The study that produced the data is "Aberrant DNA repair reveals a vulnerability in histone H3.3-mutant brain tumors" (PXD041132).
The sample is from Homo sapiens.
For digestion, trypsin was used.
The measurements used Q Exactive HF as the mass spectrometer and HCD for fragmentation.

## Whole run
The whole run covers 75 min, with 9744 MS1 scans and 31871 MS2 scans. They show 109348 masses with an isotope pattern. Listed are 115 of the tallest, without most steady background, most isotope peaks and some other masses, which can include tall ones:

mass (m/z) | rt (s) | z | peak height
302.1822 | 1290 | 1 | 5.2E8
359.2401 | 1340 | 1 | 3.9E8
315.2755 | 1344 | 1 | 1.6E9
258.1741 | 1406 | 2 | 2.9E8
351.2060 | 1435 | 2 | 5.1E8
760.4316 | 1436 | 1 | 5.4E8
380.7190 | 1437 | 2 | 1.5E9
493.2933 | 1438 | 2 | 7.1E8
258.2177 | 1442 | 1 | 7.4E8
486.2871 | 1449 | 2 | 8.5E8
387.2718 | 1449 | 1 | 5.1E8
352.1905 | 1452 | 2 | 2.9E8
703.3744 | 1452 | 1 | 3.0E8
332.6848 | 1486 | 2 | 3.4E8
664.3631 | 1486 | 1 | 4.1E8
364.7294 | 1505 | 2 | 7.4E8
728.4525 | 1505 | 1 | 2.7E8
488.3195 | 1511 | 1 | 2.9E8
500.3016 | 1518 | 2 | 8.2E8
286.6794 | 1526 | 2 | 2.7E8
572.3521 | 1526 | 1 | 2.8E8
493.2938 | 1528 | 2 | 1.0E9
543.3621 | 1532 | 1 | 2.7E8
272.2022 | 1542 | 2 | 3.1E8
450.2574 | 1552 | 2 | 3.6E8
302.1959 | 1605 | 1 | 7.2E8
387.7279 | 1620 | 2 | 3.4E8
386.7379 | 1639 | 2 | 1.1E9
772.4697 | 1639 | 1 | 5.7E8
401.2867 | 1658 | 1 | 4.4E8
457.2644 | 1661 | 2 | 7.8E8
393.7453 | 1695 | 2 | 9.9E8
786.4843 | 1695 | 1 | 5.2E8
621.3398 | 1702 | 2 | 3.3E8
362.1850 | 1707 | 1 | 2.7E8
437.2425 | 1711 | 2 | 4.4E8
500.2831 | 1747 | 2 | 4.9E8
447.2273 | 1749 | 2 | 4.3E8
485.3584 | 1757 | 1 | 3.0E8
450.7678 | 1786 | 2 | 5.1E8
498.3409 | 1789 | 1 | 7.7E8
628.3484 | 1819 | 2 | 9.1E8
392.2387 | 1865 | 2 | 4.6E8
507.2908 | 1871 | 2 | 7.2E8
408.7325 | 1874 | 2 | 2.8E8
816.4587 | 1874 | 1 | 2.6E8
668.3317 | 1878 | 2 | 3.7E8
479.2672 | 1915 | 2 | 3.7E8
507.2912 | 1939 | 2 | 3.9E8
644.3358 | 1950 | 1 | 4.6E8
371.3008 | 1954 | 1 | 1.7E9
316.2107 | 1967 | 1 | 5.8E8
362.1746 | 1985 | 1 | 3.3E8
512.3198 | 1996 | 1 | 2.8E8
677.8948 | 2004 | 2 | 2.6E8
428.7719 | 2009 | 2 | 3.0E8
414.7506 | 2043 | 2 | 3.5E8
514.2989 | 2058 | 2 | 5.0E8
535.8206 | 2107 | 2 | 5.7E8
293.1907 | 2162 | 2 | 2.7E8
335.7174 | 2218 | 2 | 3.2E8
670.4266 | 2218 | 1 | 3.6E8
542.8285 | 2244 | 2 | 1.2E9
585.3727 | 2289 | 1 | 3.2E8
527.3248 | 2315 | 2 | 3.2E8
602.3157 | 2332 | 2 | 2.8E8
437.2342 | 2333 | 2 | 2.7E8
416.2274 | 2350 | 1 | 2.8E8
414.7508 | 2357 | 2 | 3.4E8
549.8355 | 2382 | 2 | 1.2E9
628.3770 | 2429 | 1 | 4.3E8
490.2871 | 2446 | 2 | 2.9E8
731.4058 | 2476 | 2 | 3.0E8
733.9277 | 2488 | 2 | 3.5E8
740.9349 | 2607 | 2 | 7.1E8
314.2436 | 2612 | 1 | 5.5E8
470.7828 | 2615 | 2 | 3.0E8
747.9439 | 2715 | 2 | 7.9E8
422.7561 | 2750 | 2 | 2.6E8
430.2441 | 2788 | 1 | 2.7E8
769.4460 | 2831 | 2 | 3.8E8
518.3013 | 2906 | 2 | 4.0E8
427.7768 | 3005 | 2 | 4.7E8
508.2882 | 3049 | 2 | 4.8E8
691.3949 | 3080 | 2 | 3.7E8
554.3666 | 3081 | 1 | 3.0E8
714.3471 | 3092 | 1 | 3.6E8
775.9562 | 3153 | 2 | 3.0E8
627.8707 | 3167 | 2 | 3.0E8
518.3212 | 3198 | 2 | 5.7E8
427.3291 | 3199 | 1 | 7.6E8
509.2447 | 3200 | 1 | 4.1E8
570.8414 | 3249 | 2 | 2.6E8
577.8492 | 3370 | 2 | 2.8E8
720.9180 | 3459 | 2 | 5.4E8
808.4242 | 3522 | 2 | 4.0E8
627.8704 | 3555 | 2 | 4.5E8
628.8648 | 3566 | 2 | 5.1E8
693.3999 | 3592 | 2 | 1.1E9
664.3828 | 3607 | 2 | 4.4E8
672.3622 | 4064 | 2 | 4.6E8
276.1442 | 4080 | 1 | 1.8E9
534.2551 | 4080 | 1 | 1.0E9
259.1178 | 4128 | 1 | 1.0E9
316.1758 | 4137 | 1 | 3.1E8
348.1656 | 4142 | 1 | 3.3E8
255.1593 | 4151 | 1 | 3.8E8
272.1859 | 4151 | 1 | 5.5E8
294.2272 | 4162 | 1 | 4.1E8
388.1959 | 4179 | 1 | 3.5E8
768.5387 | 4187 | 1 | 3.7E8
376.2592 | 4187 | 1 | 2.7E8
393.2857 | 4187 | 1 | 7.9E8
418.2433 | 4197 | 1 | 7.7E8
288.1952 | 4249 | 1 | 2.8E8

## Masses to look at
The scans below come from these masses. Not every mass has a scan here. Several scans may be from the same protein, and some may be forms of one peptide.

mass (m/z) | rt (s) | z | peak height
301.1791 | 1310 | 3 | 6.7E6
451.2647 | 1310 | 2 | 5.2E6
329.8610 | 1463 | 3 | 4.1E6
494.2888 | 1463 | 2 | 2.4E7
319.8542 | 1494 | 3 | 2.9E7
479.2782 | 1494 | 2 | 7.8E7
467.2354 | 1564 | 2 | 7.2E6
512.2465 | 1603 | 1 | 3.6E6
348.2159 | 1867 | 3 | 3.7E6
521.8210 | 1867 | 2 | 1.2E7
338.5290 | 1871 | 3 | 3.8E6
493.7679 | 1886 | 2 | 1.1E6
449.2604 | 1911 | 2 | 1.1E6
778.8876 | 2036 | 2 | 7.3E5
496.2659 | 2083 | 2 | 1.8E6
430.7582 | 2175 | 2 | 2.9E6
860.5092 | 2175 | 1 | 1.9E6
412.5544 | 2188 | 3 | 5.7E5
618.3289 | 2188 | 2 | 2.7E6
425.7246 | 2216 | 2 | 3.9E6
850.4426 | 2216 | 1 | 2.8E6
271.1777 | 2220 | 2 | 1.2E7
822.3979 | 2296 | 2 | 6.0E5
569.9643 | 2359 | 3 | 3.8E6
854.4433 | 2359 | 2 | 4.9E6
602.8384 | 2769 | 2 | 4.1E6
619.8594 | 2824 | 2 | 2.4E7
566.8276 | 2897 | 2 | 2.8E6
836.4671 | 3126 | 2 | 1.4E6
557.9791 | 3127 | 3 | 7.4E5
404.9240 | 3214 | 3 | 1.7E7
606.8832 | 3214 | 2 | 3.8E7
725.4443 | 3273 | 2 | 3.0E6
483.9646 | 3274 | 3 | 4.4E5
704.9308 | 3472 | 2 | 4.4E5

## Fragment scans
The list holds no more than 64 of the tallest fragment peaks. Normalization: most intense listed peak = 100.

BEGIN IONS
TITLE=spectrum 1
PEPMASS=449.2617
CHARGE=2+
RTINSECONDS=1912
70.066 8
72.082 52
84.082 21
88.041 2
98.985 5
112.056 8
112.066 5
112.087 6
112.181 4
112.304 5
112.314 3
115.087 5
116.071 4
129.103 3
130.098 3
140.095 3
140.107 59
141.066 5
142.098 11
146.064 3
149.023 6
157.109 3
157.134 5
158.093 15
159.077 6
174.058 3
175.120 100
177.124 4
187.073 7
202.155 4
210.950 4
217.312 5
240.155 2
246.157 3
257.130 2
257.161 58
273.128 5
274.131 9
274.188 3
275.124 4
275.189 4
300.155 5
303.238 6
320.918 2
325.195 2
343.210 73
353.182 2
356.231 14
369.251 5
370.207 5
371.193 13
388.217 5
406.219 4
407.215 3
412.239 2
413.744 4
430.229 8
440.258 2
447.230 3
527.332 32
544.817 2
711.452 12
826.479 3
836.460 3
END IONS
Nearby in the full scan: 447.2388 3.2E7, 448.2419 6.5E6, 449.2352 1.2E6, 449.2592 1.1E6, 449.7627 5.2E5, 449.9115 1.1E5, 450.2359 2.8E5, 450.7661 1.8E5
Best hit: ADK[+56.0262]K[+56.0262]PAR
Assignment confidence: highly likely
Competing matches: n/a
Protein: Histone H1.10 (H1-10, Q92522)
Ions assigned:
y1 +R 175.120
y2 +A 246.157
y3 +P 343.210
y4 +K[+56.0262] 527.332
y5 +K[+56.0262] 711.452
y5++ 356.231
y6 +D 826.479
y6++ 413.744
b2 +AD 187.073
b3 +K[+56.0262] 371.193
y1-H2O 157.109
y1-NH3 158.093
b3-H2O 353.182
a2 159.077
p-H2O++ 440.258
int(DK[+56.0262]) 300.155
int(K[+56.0262]K[+56.0262]) 369.251
imm P 70.066
imm D 88.041
imm R-NH3 112.087

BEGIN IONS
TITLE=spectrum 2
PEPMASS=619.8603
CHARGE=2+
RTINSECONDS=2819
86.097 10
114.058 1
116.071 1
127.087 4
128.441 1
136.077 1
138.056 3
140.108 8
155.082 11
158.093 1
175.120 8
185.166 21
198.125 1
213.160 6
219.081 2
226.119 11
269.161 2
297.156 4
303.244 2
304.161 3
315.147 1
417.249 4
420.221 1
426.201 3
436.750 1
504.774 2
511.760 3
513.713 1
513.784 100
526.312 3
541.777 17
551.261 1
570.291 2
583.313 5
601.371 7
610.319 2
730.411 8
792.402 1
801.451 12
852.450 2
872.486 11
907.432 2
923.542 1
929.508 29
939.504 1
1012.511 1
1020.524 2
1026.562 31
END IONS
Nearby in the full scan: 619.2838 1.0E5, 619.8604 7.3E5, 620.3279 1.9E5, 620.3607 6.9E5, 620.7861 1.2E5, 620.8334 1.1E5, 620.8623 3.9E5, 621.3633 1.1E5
Best hit: VIPGAAEK[+56.0262]IER
Assignment confidence: highly likely
Competing matches: n/a
Protein: Septin-2 (SEPTIN2, Q15019)
Ions assigned:
y1 +R 175.120
y2 +E 304.161
y3 +I 417.249
y4 +K[+56.0262] 601.371
y5 +E 730.411
y6 +A 801.451
y7 +A 872.486
y7++ 436.750
y8 +G 929.508
y9 +P 1026.562
y9++ 513.784
b2 +VI 213.160
y1-NH3 158.093
y9-H2O++ 504.774
a2 185.166
int(PG-CO) 127.087
int(PG) 155.082
int(PGA) 226.119
int(PGAA) 297.156
int(PGAAE) 426.201
int(PGAAEK[+56.0262]) 610.319
imm L/I 86.097

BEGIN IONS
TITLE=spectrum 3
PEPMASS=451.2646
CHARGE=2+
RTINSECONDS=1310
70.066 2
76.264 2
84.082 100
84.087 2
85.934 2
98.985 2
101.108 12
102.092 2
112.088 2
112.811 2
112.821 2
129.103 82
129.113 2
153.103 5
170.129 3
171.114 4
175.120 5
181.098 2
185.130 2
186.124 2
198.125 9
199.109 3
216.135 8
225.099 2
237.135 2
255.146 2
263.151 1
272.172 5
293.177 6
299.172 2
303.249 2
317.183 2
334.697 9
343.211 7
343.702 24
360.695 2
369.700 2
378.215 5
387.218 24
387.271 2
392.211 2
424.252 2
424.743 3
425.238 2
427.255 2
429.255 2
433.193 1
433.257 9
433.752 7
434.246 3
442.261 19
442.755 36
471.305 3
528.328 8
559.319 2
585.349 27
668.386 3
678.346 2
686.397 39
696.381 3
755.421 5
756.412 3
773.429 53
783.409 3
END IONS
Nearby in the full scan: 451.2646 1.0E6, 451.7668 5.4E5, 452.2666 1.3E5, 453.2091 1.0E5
Best hit: KSTGGKAPR
Assignment confidence: almost certain
Competing matches: n/a
Protein: Histone H3.1 (H3C1, P68431) (or a close relative)
Ions assigned:
y1 +R 175.120
y2 +P 272.172
y3 +A 343.211
y4 +K 471.305
y5 +G 528.328
y6 +G 585.349
y6++ 293.177
y7 +T 686.397
y7++ 343.702
y8 +S 773.429
y8++ 387.218
b2 +KS 216.135
b3 +T 317.183
b6 +GGK 559.319
y2-NH3 255.146
y7-H2O 668.386
y7-H2O++ 334.697
y8-H2O 755.421
y8-H2O++ 378.215
b2-H2O 198.125
b2-NH3 199.109
b3-H2O 299.172
a1 101.108
p-H2O++ 442.261
p-NH3++ 442.755
int(GK) 186.124
imm P 70.066
imm K-NH3 84.082
imm R-NH3 112.088
imm R 129.113

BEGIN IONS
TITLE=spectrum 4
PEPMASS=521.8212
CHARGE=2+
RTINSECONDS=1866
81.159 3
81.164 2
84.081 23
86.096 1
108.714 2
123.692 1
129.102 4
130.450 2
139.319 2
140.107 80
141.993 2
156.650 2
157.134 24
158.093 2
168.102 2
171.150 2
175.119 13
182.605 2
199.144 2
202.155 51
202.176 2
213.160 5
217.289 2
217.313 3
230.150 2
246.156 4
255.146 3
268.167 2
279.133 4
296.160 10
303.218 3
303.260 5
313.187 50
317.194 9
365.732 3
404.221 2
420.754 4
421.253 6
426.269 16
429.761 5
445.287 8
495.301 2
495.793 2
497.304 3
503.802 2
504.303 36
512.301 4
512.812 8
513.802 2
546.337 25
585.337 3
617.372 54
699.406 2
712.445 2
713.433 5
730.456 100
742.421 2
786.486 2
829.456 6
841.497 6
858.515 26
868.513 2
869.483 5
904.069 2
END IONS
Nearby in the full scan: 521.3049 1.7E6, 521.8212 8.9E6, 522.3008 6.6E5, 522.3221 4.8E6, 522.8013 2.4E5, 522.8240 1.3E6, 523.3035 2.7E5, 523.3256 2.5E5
Best hit: K[+56.0262]QLATKAAR
Assignment confidence: highly likely
Competing matches: n/a
Protein: Histone H3.1 (H3C1, P68431) (or a close relative)
Ions assigned:
y1 +R 175.119
y2 +A 246.156
y3 +A 317.194
y4 +K 445.287
y5 +T 546.337
y6 +A 617.372
y7 +L 730.456
y7++ 365.732
y8 +Q 858.515
y8++ 429.761
b2 +K[+56.0262]Q 313.187
b3 +L 426.269
b4 +A 497.304
y1-NH3 158.093
y7-H2O 712.445
y7-NH3 713.433
y8-H2O++ 420.754
b2-NH3 296.160
a1 157.134
p-H2O++ 512.812
int(TK-CO) 202.155
int(TK) 230.150
imm K-NH3 84.081
imm L/I 86.096

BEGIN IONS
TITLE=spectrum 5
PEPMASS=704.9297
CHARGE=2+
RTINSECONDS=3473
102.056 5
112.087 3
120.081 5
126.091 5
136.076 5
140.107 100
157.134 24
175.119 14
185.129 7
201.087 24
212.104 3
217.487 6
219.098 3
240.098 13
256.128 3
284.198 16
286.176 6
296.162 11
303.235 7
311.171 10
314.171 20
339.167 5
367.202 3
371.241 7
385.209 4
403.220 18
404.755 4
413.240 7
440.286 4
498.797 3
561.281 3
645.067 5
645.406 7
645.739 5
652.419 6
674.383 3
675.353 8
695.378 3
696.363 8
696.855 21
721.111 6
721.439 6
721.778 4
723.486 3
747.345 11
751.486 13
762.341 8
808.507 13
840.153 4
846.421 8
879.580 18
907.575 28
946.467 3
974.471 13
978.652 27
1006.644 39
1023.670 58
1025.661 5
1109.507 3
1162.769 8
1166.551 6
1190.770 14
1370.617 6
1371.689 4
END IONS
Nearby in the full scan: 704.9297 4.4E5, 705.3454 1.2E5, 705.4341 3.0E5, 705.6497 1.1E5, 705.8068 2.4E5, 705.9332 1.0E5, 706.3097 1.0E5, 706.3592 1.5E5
Best hit: TLRPALVGVVK[+56.0262]EA
Assignment confidence: highly likely
Competing matches: n/a
Protein: GrpE protein homolog 1, mitochondrial (GRPEL1, Q9HAV7)
Ions assigned:
y2 +EA 219.098
y3 +K[+56.0262] 403.220
b3 +TLR 371.241
b6 +PAL 652.419
b7 +V 751.486
b8 +G 808.507
b8++ 404.755
b9 +V 907.575
b10 +V 1006.644
b11 +K[+56.0262] 1190.770
y2-H2O 201.087
y3-H2O 385.209
y12-H2O++ 645.406
a7 723.486
a9 879.580
a10 978.652
a11 1162.769
int(ALV) 284.198
int(VK[+56.0262]E) 413.240
int(GVVK[+56.0262]) 440.286
imm E 102.056
imm R-NH3 112.087

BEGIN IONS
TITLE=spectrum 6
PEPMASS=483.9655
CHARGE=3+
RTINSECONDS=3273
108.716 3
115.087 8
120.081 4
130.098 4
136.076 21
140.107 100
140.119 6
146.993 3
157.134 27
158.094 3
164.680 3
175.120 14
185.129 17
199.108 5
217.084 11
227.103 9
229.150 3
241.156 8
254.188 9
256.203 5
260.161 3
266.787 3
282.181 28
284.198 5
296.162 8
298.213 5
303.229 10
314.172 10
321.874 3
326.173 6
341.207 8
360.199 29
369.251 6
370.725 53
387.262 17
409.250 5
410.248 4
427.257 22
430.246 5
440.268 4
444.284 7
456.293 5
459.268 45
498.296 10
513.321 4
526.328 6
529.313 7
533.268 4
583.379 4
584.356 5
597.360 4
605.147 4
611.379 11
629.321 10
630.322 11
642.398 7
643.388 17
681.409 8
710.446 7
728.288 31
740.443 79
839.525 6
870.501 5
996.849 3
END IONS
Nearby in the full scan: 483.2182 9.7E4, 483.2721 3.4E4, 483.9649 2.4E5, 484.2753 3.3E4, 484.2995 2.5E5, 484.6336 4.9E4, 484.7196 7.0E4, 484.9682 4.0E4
Best hit: LALEK[+56.0262]VPK[+56.0262]VGQR
Assignment confidence: highly likely
Competing matches: n/a
Protein: Phosphatidylinositol 4-kinase type 2-alpha (PI4K2A, Q9BTU6)
Ions assigned:
y1 +R 175.120
y3 +GQ 360.199
y4 +V 459.268
y5 +K[+56.0262] 643.388
y6 +P 740.443
y6++ 370.725
b2 +LA 185.129
b3 +L 298.213
b4 +E 427.257
b5 +K[+56.0262] 611.379
b6 +V 710.446
y1-NH3 158.094
b4-H2O 409.250
a2 157.134
a5 583.379
int(PK[+56.0262]-CO) 254.188
int(K[+56.0262]V-CO) 256.203
int(PK[+56.0262]) 282.181
int(K[+56.0262]V) 284.198
int(EK[+56.0262]-H2O) 296.162
int(EK[+56.0262]) 314.172
int(ALEK[+56.0262]) 498.296
int(LEK[+56.0262]V) 526.328

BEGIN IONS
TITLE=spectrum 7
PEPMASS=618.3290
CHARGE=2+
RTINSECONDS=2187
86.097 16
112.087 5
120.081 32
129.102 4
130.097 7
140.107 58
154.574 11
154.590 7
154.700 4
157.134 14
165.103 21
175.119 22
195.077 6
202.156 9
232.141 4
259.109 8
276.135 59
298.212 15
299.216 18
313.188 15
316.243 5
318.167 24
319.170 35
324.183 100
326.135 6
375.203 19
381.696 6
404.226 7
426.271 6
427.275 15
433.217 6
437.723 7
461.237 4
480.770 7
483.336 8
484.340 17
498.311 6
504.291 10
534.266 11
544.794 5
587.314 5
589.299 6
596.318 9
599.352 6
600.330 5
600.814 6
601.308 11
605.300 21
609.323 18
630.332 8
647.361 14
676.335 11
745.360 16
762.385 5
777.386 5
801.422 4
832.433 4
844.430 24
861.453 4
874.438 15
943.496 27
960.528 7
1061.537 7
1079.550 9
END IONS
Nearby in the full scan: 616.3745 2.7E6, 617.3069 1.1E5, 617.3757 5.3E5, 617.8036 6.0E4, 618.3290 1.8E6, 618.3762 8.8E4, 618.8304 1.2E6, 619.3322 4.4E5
Best hit: FQVVDSRATGR
Assignment confidence: almost certain
Competing matches: n/a
Protein: 3-mercaptopyruvate sulfurtransferase (MPST, P25325)
Ions assigned:
y1 +R 175.119
y2 +G 232.141
y4 +AT 404.226
y6 +SR 647.361
y6++ 324.183
y7 +D 762.385
y7++ 381.696
y8 +V 861.453
y9 +V 960.528
y9++ 480.770
y10++ +Q 544.794
b2 +FQ 276.135
b3 +V 375.203
b5 +VD 589.299
b6 +S 676.335
b7 +R 832.433
b10 +ATG 1061.537
y6-NH3 630.332
y7-NH3 745.360
y8-NH3 844.430
y9-NH3 943.496
b2-NH3 259.109
p-H2O++ 609.323
imm R-NH3 112.087
imm F 120.081

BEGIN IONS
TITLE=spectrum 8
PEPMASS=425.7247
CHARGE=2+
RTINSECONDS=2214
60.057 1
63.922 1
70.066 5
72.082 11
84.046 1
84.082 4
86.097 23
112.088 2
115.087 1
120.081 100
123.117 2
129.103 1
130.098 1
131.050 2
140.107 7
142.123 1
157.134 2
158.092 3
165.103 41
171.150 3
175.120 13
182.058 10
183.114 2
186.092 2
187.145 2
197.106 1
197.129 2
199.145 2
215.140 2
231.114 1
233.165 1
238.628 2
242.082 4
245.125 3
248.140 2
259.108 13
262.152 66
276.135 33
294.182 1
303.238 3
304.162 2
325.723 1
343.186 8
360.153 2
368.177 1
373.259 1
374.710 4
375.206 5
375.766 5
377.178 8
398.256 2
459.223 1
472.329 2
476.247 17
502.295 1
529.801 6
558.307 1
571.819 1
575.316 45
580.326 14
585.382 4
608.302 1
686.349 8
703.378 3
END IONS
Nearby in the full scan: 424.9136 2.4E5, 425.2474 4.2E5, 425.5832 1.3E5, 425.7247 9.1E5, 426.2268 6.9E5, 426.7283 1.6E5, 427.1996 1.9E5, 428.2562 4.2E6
Compared with scan 7, this peptide measures about 385.21 Da lighter. The peaks in common include that scan's b2, b3 and y1. Shifted by that mass: that scan's y6 to 262.152 (y2 here), y7 to 377.178 (y3 here), y8 to 476.247 (y4 here), y9 to 575.316 (y5 here).
Best hit: FQVVDSR
Assignment confidence: almost certain
Competing matches: n/a
Protein: 3-mercaptopyruvate sulfurtransferase (MPST, P25325)
Ions assigned:
y1 +R 175.120
y2 +S 262.152
y3 +D 377.178
y4 +V 476.247
y4++ 238.628
y5 +V 575.316
y6 +Q 703.378
b2 +FQ 276.135
b3 +V 375.206
y1-NH3 158.092
y2-NH3 245.125
y3-NH3 360.153
y4-NH3 459.223
y6-NH3 686.349
y6-H2O++ 343.186
b2-NH3 259.108
a2 248.140
int(VV-CO) 171.150
int(VV) 199.145
imm V 72.082
imm Q-NH3 84.046
imm R-NH3 112.088
imm F 120.081

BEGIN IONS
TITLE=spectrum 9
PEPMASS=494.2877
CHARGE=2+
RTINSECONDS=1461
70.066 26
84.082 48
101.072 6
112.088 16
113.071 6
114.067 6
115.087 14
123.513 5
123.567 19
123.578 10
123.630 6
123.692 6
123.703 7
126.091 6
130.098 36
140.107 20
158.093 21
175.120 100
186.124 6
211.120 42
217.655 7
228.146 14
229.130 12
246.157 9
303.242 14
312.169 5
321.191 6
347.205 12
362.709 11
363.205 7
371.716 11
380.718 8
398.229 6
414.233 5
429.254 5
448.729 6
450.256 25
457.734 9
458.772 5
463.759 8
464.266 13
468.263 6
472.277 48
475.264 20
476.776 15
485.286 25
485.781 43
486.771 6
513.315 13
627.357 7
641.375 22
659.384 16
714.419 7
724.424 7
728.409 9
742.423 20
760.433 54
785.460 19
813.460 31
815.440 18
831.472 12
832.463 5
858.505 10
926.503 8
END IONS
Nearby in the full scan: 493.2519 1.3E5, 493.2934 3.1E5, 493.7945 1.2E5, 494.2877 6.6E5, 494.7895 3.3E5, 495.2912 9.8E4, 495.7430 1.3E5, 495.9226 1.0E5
Best hit: ARTK[+56.0262]QTAR
Assignment confidence: highly likely
Competing matches: n/a
Protein: Histone H3.1 (H3C1, P68431) (or a close relative)
Ions assigned:
y1 +R 175.120
y2 +A 246.157
y3 +T 347.205
y4 +Q 475.264
y5 +K[+56.0262] 659.384
y6 +T 760.433
y6++ 380.718
y7++ +R 458.772
b2 +AR 228.146
b4 +TK[+56.0262] 513.315
b5 +Q 641.375
b5++ 321.191
b6 +T 742.423
b6++ 371.716
b7 +A 813.460
y1-NH3 158.093
y2-NH3 229.130
y7-NH3++ 450.256
b2-NH3 211.120
b3-NH3 312.169
b6-H2O++ 362.709
b6-NH3++ 363.205
b7-H2O++ 398.229
a7 785.460
p-H2O++ 485.286
p-NH3++ 485.781
int(TK[+56.0262]Q) 414.233
imm Q 101.072
imm R-NH3 112.088

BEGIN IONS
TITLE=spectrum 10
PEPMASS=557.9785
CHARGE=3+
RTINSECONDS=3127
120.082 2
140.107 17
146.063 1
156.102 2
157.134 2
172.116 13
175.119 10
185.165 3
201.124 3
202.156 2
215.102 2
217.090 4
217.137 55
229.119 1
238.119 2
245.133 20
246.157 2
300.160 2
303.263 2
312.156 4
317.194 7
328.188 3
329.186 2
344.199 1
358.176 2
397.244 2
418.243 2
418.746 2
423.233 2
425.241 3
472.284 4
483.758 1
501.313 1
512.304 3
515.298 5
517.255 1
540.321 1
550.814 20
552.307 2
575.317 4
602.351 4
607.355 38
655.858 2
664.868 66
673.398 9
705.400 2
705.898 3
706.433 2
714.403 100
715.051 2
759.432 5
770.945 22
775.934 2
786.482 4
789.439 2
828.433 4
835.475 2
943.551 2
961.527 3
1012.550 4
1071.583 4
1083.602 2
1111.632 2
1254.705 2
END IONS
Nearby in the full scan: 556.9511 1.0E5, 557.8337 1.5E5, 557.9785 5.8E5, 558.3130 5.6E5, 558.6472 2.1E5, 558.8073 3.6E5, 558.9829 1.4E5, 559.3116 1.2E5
Best hit: MLVDLAK[+56.0262]SRGVEAAR
Assignment confidence: highly likely
Competing matches: n/a
Protein: Glucose-6-phosphate isomerase (GPI, P06744)
Ions assigned:
y1 +R 175.119
y2 +A 246.157
y3 +A 317.194
y8++ 423.233
y9++ +K[+56.0262] 515.298
y10++ +A 550.814
y11++ +L 607.355
y12++ +D 664.868
y13++ +V 714.403
y14++ +L 770.945
b2 +ML 245.133
b3 +V 344.199
y8-NH3 828.433
y9-NH3 1012.550
y10-NH3 1083.602
y12-H2O++ 655.858
y13-H2O++ 705.400
a2 217.137
p-NH3+++ 552.307
int(DL-CO) 201.124
int(VD) 215.102
int(DL) 229.119
int(LVD) 328.188
y13-H2O++ M+1 705.898

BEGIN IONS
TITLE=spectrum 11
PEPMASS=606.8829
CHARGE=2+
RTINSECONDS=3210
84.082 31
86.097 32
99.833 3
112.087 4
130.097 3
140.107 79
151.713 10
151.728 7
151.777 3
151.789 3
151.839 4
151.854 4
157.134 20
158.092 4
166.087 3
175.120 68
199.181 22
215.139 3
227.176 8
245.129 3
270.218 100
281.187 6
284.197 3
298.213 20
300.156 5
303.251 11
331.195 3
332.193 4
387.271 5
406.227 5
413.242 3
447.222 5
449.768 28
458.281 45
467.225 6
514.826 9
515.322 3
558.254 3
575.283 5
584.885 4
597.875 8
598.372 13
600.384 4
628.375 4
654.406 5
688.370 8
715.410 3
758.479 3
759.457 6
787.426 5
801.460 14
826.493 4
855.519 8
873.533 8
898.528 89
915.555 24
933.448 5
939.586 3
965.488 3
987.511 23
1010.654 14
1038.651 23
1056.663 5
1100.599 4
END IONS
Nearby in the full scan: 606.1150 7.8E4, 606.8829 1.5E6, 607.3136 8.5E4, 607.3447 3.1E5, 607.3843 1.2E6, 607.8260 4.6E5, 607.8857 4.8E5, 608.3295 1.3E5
Best hit: K[+56.0262]LPFQRLVR
Assignment confidence: highly likely
Competing matches: n/a
Protein: Histone H3.1 (H3C1, P68431) (or a close relative)
Ions assigned:
y1 +R 175.120
y3 +LV 387.271
y7 915.555
y7++ 458.281
y8++ +L 514.826
b2 +K[+56.0262]L 298.213
b6 826.493
b7 +L 939.586
b8 +V 1038.651
y1-NH3 158.092
y5-NH3 654.406
y7-NH3 898.528
y7-NH3++ 449.768
b2-NH3 281.187
a1 157.134
a2 270.218
a8 1010.654
p-H2O++ 597.875
p-NH3++ 598.372
int(PF) 245.129
imm L/I 86.097
imm R-NH3 112.087

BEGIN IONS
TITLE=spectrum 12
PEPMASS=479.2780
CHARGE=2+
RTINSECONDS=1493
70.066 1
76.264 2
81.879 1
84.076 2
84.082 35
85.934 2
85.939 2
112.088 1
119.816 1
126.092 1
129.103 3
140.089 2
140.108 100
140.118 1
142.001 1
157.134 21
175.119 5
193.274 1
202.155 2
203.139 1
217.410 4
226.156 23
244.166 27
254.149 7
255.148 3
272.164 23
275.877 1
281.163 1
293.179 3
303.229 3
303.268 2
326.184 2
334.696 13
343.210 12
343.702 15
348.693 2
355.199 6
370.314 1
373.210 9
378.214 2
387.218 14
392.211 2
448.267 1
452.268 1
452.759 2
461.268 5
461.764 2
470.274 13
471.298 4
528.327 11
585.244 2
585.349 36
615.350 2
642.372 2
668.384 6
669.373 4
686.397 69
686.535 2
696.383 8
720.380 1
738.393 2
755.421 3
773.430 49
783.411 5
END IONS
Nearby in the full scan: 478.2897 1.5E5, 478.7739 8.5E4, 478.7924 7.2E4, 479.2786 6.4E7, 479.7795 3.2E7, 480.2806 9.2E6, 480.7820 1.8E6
Against scan 3, this peptide measures about 56.03 Da heavier. Recurring here: that scan's y1, y3, y5, y6, y6++, y8 and y8++. Shifted by that mass: that scan's b2 to 272.164, b3 to 373.210, b6 to 615.350.
Best hit: K[+56.0262]STGGKAPR
Assignment confidence: highly likely
Competing matches: n/a
Protein: Histone H3.1 (H3C1, P68431) (or a close relative)
Ions assigned:
y1 +R 175.119
y3 +AP 343.210
y5 +GK 528.327
y6 +G 585.349
y6++ 293.179
y8 +ST 773.430
y8++ 387.218
b2 +K[+56.0262]S 272.164
b3 +T 373.210
b6 +GGK 615.350
y2-NH3 255.148
y3-NH3 326.184
y7-NH3 669.373
y8-H2O 755.421
y8-H2O++ 378.214
b2-H2O 254.149
b3-H2O 355.199
b7-H2O++ 334.696
a1 157.134
a2 244.166
p-H2O++ 470.274
imm P 70.066
imm K-NH3 84.082
imm R-NH3 112.088

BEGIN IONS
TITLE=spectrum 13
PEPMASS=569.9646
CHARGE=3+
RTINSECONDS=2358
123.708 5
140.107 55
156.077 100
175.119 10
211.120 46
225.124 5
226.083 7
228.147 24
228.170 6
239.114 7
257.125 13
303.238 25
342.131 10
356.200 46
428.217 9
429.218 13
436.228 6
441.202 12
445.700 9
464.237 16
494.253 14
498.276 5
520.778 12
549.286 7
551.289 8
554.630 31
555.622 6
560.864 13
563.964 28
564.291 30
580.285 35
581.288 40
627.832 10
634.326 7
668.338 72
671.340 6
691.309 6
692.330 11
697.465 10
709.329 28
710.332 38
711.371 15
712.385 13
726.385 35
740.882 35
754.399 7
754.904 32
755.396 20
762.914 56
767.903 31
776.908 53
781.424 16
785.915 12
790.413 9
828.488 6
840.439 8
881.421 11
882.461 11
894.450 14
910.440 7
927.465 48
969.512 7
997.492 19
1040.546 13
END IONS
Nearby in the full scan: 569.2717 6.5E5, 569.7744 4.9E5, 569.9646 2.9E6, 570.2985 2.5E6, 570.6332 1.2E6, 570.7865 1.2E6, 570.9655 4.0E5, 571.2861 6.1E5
Best hit: ARPEDVISEGRGK[+56.0262]TH
Assignment confidence: highly likely
Competing matches: n/a
Protein: 3-mercaptopyruvate sulfurtransferase (MPST, P25325)
Ions assigned:
y1 +H 156.077
y2 +T 257.125
y4 +GK[+56.0262] 498.276
y6++ +GR 356.200
y7 +E 840.439
y8 +S 927.465
y8++ 464.237
y9 +I 1040.546
y9++ 520.778
y11++ +DV 627.832
y13++ +PE 740.882
y13+++ 494.253
b2 +AR 228.147
b6 668.338
b7 +I 781.424
b9 +SE 997.492
b12++ +GRG 634.326
b13++ +K[+56.0262] 726.385
b14++ +T 776.908
y2-H2O 239.114
y8-NH3 910.440
b2-NH3 211.120
b4-H2O 436.228
b14-H2O++ 767.903
p-H2O+++ 563.964
p-NH3+++ 564.291
int(PED) 342.131
int(PEDV) 441.202

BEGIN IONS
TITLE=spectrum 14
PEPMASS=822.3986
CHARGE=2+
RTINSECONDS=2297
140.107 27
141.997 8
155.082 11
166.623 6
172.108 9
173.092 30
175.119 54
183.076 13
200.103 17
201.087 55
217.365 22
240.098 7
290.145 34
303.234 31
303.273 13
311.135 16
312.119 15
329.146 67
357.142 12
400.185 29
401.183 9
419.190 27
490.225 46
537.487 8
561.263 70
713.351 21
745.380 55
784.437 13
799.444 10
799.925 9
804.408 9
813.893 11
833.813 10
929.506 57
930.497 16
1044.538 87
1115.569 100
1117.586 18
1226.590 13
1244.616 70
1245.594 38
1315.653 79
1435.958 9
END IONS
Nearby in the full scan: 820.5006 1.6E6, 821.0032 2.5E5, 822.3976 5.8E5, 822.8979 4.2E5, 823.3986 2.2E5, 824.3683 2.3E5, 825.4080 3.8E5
Best hit: AEQAEADK[+56.0262]K[+56.0262]AAEDR
Assignment confidence: highly likely
Competing matches: n/a
Protein: Tropomyosin alpha-1 chain (TPM1, P09493)
Ions assigned:
y1 +R 175.119
y2 +D 290.145
y3 +E 419.190
y4 +A 490.225
y5 +A 561.263
y6 +K[+56.0262] 745.380
y7 +K[+56.0262] 929.506
y8 +D 1044.538
y9 +A 1115.569
y10 +E 1244.616
y11 +A 1315.653
b2 +AE 201.087
b3 +Q 329.146
b4 +A 400.185
y3-H2O 401.183
y10-H2O 1226.590
y12-H2O++ 713.351
b2-H2O 183.076
b3-H2O 311.135
b3-NH3 312.119
a2 173.092
p-NH3++ 813.893
int(QA-CO) 172.108
int(QA) 200.103

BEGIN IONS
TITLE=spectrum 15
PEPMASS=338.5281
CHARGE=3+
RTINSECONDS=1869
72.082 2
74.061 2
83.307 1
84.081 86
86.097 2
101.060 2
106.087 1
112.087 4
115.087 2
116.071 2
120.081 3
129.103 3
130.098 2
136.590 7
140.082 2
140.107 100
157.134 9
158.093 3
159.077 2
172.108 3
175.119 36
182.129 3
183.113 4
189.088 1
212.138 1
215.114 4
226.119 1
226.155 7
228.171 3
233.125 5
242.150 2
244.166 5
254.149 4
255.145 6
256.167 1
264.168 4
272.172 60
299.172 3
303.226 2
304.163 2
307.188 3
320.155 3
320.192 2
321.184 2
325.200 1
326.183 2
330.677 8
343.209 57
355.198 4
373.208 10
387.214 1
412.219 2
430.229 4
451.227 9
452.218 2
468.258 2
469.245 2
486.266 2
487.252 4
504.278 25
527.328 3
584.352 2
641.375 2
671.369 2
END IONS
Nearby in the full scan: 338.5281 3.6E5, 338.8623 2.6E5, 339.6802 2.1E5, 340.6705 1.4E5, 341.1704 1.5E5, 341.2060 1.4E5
Compared with scan 12, the neutral mass is about 56.02 Da heavier. The peaks in common include scan 12's b3, y1 and y3. Moved by the same mass: that scan's b6 to 671.369, y5 to 584.352, y6 to 641.375.
Best hit: [+56.0262]-KSTGGK[+56.0262]APR
Assignment confidence: about even
Competing matches: K[+56.0262]STGGK[+56.0262]APR - less likely
The peaks do not settle the modification site.
Protein: Histone H3.1 (H3C1, P68431) (or a close relative)
Ions assigned (first sequence):
y1 +R 175.119
y2 +P 272.172
y2++ 136.590
y3 +A 343.209
y3++ 172.108
y4 +K[+56.0262] 527.328
y4++ 264.168
y5 +G 584.352
y6 +G 641.375
b3 +[+56.0262]-KST 373.208
b4 +G 430.229
b5 +G 487.252
b6 +K[+56.0262] 671.369
y1-NH3 158.093
y2-NH3 255.145
y3-H2O 325.200
y3-NH3 326.183
b2-H2O 254.149
b3-H2O 355.198
b4-H2O 412.219
b5-H2O 469.245
a1 157.134
a2 244.166
int(TG) 159.077
int(ST) 189.088
int(K[+56.0262]A-CO) 228.171
int(GK[+56.0262]) 242.150
int(K[+56.0262]A) 256.167
int(GGK[+56.0262]) 299.172
imm T 74.061
imm K-NH3 84.081
imm R-NH3 112.087

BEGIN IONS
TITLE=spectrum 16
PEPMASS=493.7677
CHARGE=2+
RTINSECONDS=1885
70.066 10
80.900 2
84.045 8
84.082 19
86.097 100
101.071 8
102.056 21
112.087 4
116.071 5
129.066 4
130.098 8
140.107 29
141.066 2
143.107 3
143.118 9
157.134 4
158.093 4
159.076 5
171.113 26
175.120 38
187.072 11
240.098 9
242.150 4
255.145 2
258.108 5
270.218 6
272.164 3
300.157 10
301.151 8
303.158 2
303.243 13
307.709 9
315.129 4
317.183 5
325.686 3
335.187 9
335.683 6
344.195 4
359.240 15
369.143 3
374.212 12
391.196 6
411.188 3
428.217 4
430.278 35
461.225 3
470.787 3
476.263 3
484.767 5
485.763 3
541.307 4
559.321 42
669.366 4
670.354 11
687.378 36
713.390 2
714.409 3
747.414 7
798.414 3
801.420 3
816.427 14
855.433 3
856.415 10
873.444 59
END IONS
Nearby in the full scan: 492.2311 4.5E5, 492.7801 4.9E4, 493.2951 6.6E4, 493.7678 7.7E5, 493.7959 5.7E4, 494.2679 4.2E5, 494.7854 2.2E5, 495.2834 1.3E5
Best hit: LGEQEAK[+56.0262]R
Assignment confidence: highly likely
Competing matches: n/a
Protein: Importin subunit alpha-5 (KPNA1, P52294)
Ions assigned:
y1 +R 175.120
y2 +K[+56.0262] 359.240
y3 +A 430.278
y4 +E 559.321
y5 +Q 687.378
y5++ 344.195
y6 +E 816.427
y7 +G 873.444
b2 +LG 171.113
b3 +E 300.157
b4 +Q 428.217
y1-NH3 158.093
y4-H2O 541.307
y5-H2O 669.366
y5-NH3 670.354
y5-H2O++ 335.187
y5-NH3++ 335.683
y6-H2O 798.414
y7-H2O 855.433
y7-NH3 856.415
b4-NH3 411.188
a2 143.118
a3 272.164
p-H2O++ 484.767
int(GE-CO) 159.076
int(GE) 187.072
int(EQ-H2O) 240.098
int(EQ) 258.108
int(GEQ) 315.129
imm E-H2O 84.045
imm L/I 86.097
imm Q 101.071
imm E 102.056
imm R-NH3 112.087

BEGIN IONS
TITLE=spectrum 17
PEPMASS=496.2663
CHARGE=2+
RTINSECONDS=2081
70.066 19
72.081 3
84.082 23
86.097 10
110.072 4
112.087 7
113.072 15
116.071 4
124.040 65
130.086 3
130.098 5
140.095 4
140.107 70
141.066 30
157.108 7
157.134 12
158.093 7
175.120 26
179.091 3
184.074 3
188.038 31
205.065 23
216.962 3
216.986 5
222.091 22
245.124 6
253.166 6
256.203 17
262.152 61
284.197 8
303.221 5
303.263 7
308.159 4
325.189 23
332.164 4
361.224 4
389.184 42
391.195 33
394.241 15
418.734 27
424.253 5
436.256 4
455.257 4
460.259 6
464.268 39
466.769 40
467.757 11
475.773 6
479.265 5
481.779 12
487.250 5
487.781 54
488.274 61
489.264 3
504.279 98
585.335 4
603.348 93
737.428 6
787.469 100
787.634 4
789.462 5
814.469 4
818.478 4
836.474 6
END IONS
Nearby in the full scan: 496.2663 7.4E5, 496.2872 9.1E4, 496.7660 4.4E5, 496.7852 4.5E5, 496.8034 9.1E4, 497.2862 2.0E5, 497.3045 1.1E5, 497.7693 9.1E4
Best hit: GM[+15.9949]K[+56.0262]VIESR
Assignment confidence: highly likely
Competing matches: n/a
Protein: Tropomyosin alpha-1 chain (TPM1, P09493)
Ions assigned:
y1 +R 175.120
y2 +S 262.152
y3 +E 391.195
y4 +I 504.279
y5 +V 603.348
y6 +K[+56.0262] 787.469
y6++ 394.241
y7++ +M[+15.9949] 467.757
b2 +GM[+15.9949] 205.065
b3 +K[+56.0262] 389.184
y1-H2O 157.108
y1-NH3 158.093
y2-NH3 245.124
y4-NH3 487.250
y5-H2O 585.335
b2-CH4SO 141.066
b3-CH4SO 325.189
b4-CH4SO 424.253
p-CH4SO++ 464.268
int(K[+56.0262]V-CO) 256.203
int(K[+56.0262]V) 284.197
int(M[+15.9949]K[+56.0262]) 332.164
imm V 72.081
imm L/I 86.097
imm R-NH3 112.087

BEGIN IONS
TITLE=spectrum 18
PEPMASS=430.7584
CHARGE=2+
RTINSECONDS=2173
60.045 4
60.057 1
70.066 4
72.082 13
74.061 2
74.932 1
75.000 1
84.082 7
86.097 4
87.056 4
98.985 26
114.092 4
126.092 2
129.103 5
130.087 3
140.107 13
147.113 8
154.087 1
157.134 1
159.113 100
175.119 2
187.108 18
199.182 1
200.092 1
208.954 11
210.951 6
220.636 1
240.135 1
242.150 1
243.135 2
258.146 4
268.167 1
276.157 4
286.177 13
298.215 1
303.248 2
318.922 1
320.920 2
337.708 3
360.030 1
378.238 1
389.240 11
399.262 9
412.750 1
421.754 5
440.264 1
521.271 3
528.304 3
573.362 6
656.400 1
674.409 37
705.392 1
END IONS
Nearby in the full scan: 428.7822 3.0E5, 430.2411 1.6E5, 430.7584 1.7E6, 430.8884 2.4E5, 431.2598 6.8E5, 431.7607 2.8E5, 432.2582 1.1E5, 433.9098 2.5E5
Best hit: SVTK[+56.0262]LEK
Assignment confidence: highly likely
Competing matches: n/a
Protein: Tropomyosin alpha-1 chain (TPM1, P09493)
Ions assigned:
y1 +K 147.113
y2 +E 276.157
y3 +L 389.240
y4 +K[+56.0262] 573.362
y5 +T 674.409
y5++ 337.708
b2 +SV 187.108
y1-H2O 129.103
y1-NH3 130.087
y2-H2O 258.146
y5-H2O 656.400
y6-H2O++ 378.238
a1 60.045
a2 159.113
p-H2O++ 421.754
int(LE) 243.135
int(TK[+56.0262]-H2O) 268.167
int(TK[+56.0262]) 286.177
int(K[+56.0262]L) 298.215
int(TK[+56.0262]L) 399.262
int(TK[+56.0262]LE) 528.304
imm V 72.082
imm T 74.061
imm K-NH3 84.082
imm L/I 86.097

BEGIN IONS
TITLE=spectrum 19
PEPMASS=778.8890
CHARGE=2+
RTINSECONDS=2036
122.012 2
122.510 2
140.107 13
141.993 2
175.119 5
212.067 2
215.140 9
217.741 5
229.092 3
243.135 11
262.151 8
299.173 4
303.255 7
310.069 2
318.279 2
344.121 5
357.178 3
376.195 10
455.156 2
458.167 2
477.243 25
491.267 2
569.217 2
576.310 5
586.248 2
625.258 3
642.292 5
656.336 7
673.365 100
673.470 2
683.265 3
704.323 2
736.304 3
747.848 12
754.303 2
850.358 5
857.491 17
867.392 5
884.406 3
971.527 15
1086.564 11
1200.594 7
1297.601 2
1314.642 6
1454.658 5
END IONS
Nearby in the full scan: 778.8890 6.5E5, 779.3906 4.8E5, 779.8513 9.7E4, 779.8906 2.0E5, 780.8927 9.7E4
Best hit: LENNDNK[+56.0262]PVTNSR
Assignment confidence: highly likely
Competing matches: n/a
Protein: YTH domain-containing family protein 1 (YTHDF1, Q9BYJ9) (or a close relative)
Ions assigned:
y1 +R 175.119
y2 +S 262.151
y3 +N 376.195
y4 +T 477.243
y5 +V 576.310
y6 +P 673.365
y7 +K[+56.0262] 857.491
y8 +N 971.527
y9 +D 1086.564
y10 +N 1200.594
y11 +N 1314.642
b2 +LE 243.135
b3 +N 357.178
b5 +ND 586.248
b7 +NK[+56.0262] 884.406
y6-NH3 656.336
b5-NH3 569.217
b6-NH3 683.265
b7-NH3 867.392
a2 215.140
int(NN) 229.092
int(NK[+56.0262]) 299.173
int(NND) 344.121
int(NNDN) 458.167

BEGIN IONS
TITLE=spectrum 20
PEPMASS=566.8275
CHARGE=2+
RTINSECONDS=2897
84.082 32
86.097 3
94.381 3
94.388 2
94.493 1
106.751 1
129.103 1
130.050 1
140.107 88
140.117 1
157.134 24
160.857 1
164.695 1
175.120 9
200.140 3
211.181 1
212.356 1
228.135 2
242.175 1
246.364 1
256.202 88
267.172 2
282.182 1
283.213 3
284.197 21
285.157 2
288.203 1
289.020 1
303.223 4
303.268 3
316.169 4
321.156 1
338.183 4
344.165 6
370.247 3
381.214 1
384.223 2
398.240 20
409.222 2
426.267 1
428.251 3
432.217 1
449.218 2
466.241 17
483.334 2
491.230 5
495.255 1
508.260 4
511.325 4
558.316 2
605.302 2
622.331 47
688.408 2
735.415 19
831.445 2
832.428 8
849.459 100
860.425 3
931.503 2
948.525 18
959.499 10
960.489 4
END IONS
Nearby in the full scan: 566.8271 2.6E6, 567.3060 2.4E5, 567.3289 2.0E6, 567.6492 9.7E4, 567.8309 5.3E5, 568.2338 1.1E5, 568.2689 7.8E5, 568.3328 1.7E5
Best hit: K[+56.0262]VNLGVGAYR
Assignment confidence: highly likely
Competing matches: [+56.0262]-KVNLGVGAYR - less likely
The peaks do not settle the modification site.
Protein: Aspartate aminotransferase, cytoplasmic (GOT1, P17174)
Ions assigned (first sequence):
y1 +R 175.120
y2 +Y 338.183
y3 +A 409.222
y4 +G 466.241
y6 +GV 622.331
y7 +L 735.415
y8 +N 849.459
y9 +V 948.525
b2 +K[+56.0262]V 284.197
b3 +N 398.240
b4 +L 511.325
y2-NH3 321.156
y4-NH3 449.218
y6-NH3 605.302
y8-NH3 832.428
y9-NH3 931.503
b2-NH3 267.172
b3-NH3 381.214
a1 157.134
a2 256.202
a3 370.247
a4 483.334
p-NH3++ 558.316
int(NL-CO) 200.140
int(NL) 228.135
int(NLG) 285.157
int(VNLG) 384.223
imm L/I 86.097

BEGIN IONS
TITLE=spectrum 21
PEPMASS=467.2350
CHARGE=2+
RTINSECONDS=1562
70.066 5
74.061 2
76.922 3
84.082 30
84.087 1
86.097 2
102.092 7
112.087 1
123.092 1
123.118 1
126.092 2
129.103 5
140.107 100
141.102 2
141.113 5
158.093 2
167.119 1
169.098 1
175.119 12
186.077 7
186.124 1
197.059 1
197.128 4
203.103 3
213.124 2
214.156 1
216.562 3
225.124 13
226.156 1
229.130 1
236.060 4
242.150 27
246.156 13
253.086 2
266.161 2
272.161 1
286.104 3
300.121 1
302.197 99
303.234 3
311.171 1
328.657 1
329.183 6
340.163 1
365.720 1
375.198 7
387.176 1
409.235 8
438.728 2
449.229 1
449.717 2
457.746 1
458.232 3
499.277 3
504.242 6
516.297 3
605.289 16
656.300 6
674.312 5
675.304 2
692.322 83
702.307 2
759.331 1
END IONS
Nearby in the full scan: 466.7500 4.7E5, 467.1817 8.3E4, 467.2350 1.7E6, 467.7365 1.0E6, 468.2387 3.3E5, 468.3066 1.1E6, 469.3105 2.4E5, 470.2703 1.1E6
Best hit: GK[+56.0262]STEEAR
Assignment confidence: highly likely
Competing matches: n/a
Protein: Glucose-6-phosphate isomerase (GPI, P06744)
Ions assigned:
y1 +R 175.119
y2 +A 246.156
y3 +E 375.198
y4 +E 504.242
y5 +T 605.289
y6 +S 692.322
y7++ +K[+56.0262] 438.728
b2 +GK[+56.0262] 242.150
b3 +S 329.183
y1-NH3 158.093
y2-NH3 229.130
y6-H2O 674.312
b2-NH3 225.124
b3-H2O 311.171
a2 214.156
p-H2O++ 458.232
imm T 74.061
imm R-NH3 112.087

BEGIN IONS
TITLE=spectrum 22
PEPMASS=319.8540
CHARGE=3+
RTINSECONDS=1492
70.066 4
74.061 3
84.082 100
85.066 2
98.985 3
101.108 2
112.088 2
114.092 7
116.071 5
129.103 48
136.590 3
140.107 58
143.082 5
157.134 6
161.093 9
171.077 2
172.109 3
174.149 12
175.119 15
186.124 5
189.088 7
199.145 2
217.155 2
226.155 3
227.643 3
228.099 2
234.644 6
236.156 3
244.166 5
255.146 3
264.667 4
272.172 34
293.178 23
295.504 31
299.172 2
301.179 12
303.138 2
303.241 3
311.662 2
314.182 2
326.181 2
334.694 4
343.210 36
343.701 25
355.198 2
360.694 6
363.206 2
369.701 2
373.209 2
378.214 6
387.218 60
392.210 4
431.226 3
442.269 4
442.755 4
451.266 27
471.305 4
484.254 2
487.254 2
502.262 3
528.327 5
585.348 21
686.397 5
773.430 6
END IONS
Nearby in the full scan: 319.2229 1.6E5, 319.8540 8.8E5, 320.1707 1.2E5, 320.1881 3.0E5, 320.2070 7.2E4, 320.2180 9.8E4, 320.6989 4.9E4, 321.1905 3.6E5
Same neutral mass as scan 12, at another charge and at about the same time. The peaks in common include that scan's b3, y1, y3, y5, y6, y6++, y8 and y8++.
Best hit: K[+56.0262]STGGKAPR
Assignment confidence: more likely than not
Competing matches: [+56.0262]-KSTGGKAPR - less likely
The peaks do not settle the modification site.
Protein: Histone H3.1 (H3C1, P68431) (or a close relative)
Ions assigned (first sequence):
y1 +R 175.119
y2 +P 272.172
y2++ 136.590
y3 +A 343.210
y3++ 172.109
y4 +K 471.305
y4++ 236.156
y5 +G 528.327
y5++ 264.667
y6 +G 585.348
y6++ 293.178
y7 +T 686.397
y8 +S 773.430
y8++ 387.218
b3 +K[+56.0262]ST 373.209
b5 +GG 487.254
y2-NH3 255.146
y3-NH3 326.181
y4-NH3++ 227.643
y8-H2O++ 378.214
b3-H2O 355.198
b6-H2O++ 299.172
b7-H2O++ 334.694
a1 157.134
a2 244.166
p-NH3+++ 314.182
int(ST-CO) 161.093
int(ST-H2O) 171.077
int(GK) 186.124
int(ST) 189.088
imm P 70.066
imm T 74.061
imm K-NH3 84.082
imm K 101.108
imm R-NH3 112.088

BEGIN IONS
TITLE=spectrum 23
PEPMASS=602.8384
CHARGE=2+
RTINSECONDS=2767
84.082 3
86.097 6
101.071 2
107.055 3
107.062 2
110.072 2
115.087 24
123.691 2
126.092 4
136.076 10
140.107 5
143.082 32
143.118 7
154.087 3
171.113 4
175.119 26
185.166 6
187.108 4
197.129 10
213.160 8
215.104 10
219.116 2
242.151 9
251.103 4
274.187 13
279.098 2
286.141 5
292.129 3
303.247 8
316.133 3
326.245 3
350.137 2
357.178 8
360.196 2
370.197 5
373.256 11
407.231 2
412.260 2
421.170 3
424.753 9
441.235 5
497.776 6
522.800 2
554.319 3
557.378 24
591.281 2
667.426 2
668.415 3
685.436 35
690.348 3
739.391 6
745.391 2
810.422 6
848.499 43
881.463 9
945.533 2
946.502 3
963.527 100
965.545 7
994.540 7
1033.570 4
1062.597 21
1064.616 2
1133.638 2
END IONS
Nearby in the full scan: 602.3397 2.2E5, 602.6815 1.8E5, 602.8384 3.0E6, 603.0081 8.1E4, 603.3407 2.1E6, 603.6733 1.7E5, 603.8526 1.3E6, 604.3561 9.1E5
Best hit: AAVDYQK[+56.0262]VVR
Assignment confidence: highly likely
Competing matches: n/a
Protein: S-adenosylmethionine synthase isoform type-2 (MAT2A, P31153)
Ions assigned:
y1 +R 175.119
y2 +V 274.187
y3 +V 373.256
y4 +K[+56.0262] 557.378
y5 +Q 685.436
y6 +Y 848.499
y6++ 424.753
y7 +D 963.527
y8 +V 1062.597
y9 +A 1133.638
b2 +AA 143.082
b3 +V 242.151
b4 +D 357.178
y5-NH3 668.415
y7-NH3 946.502
y8-H2O++ 522.800
a2 115.087
int(AV-CO) 143.118
int(AV) 171.113
int(VD-CO) 187.108
int(VD) 215.104
int(DY-CO) 251.103
int(DY) 279.098
int(AVD) 286.141
int(YQ) 292.129
int(DYQK[+56.0262]) 591.281
imm Q 101.071
imm Y 136.076

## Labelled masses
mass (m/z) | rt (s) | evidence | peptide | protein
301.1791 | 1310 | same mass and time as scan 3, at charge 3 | KSTGGKAPR | H3C1 (or a close relative)
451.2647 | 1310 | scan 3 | KSTGGKAPR | H3C1 (or a close relative)
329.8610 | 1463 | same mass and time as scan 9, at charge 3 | ARTK[+56.0262]QTAR | H3C1 (or a close relative)
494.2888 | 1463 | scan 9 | ARTK[+56.0262]QTAR | H3C1 (or a close relative)
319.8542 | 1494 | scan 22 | K[+56.0262]STGGKAPR (site uncertain) | H3C1 (or a close relative)
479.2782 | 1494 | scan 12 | K[+56.0262]STGGKAPR | H3C1 (or a close relative)
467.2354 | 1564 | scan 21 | GK[+56.0262]STEEAR | GPI
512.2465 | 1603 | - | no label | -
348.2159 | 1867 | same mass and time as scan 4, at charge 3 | K[+56.0262]QLATKAAR | H3C1 (or a close relative)
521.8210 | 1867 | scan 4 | K[+56.0262]QLATKAAR | H3C1 (or a close relative)
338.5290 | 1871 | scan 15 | [+56.0262]-KSTGGK[+56.0262]APR (site uncertain) | H3C1 (or a close relative)
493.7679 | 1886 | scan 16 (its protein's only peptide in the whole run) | LGEQEAK[+56.0262]R | KPNA1 (rests on one peptide)
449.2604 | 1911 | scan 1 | ADK[+56.0262]K[+56.0262]PAR | H1-10
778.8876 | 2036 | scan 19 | LENNDNK[+56.0262]PVTNSR | YTHDF1 (or a close relative)
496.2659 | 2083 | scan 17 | GM[+15.9949]K[+56.0262]VIESR | TPM1
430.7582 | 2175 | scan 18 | SVTK[+56.0262]LEK | TPM1
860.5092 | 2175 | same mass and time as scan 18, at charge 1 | SVTK[+56.0262]LEK | TPM1
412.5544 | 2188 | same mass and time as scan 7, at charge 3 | FQVVDSRATGR | MPST
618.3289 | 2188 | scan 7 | FQVVDSRATGR | MPST
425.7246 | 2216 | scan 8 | FQVVDSR | MPST
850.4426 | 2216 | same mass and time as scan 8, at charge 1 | FQVVDSR | MPST
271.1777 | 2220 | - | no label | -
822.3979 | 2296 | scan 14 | AEQAEADK[+56.0262]K[+56.0262]AAEDR | TPM1
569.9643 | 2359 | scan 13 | ARPEDVISEGRGK[+56.0262]TH | MPST
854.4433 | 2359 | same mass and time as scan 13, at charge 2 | ARPEDVISEGRGK[+56.0262]TH | MPST
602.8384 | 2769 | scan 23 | AAVDYQK[+56.0262]VVR | MAT2A
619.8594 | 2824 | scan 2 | VIPGAAEK[+56.0262]IER | SEPTIN2
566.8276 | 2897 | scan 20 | K[+56.0262]VNLGVGAYR (site uncertain) | GOT1
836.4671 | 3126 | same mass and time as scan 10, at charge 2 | MLVDLAK[+56.0262]SRGVEAAR | GPI
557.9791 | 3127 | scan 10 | MLVDLAK[+56.0262]SRGVEAAR | GPI
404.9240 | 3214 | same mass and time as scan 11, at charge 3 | K[+56.0262]LPFQRLVR | H3C1 (or a close relative)
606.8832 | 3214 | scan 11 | K[+56.0262]LPFQRLVR | H3C1 (or a close relative)
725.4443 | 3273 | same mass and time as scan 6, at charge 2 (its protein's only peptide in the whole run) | LALEK[+56.0262]VPK[+56.0262]VGQR | PI4K2A (rests on one peptide)
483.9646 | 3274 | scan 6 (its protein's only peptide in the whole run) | LALEK[+56.0262]VPK[+56.0262]VGQR | PI4K2A (rests on one peptide)
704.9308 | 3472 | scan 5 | TLRPALVGVVK[+56.0262]EA | GRPEL1

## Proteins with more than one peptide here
- Scans 3, 4, 9, 11, 12, 15 and 22: 4 peptides of Histone H3.1 (H3C1, P68431). These scans cover residues 2-27 and 65-73 of its 136 residues. Each could also come from a close relative.
- Scans 7, 8 and 13: 3 peptides of 3-mercaptopyruvate sulfurtransferase (MPST, P25325). These scans cover residues 178-188 and 283-297 of its 297 residues.
- Scans 10 and 21: 2 peptides of Glucose-6-phosphate isomerase (GPI, P06744). These scans cover residues 67-81 and 439-446 of its 558 residues.
- Scans 14, 17 and 18: 3 peptides of Tropomyosin alpha-1 chain (TPM1, P09493). These scans cover residues 22-35, 126-133 and 245-251 of its 284 residues.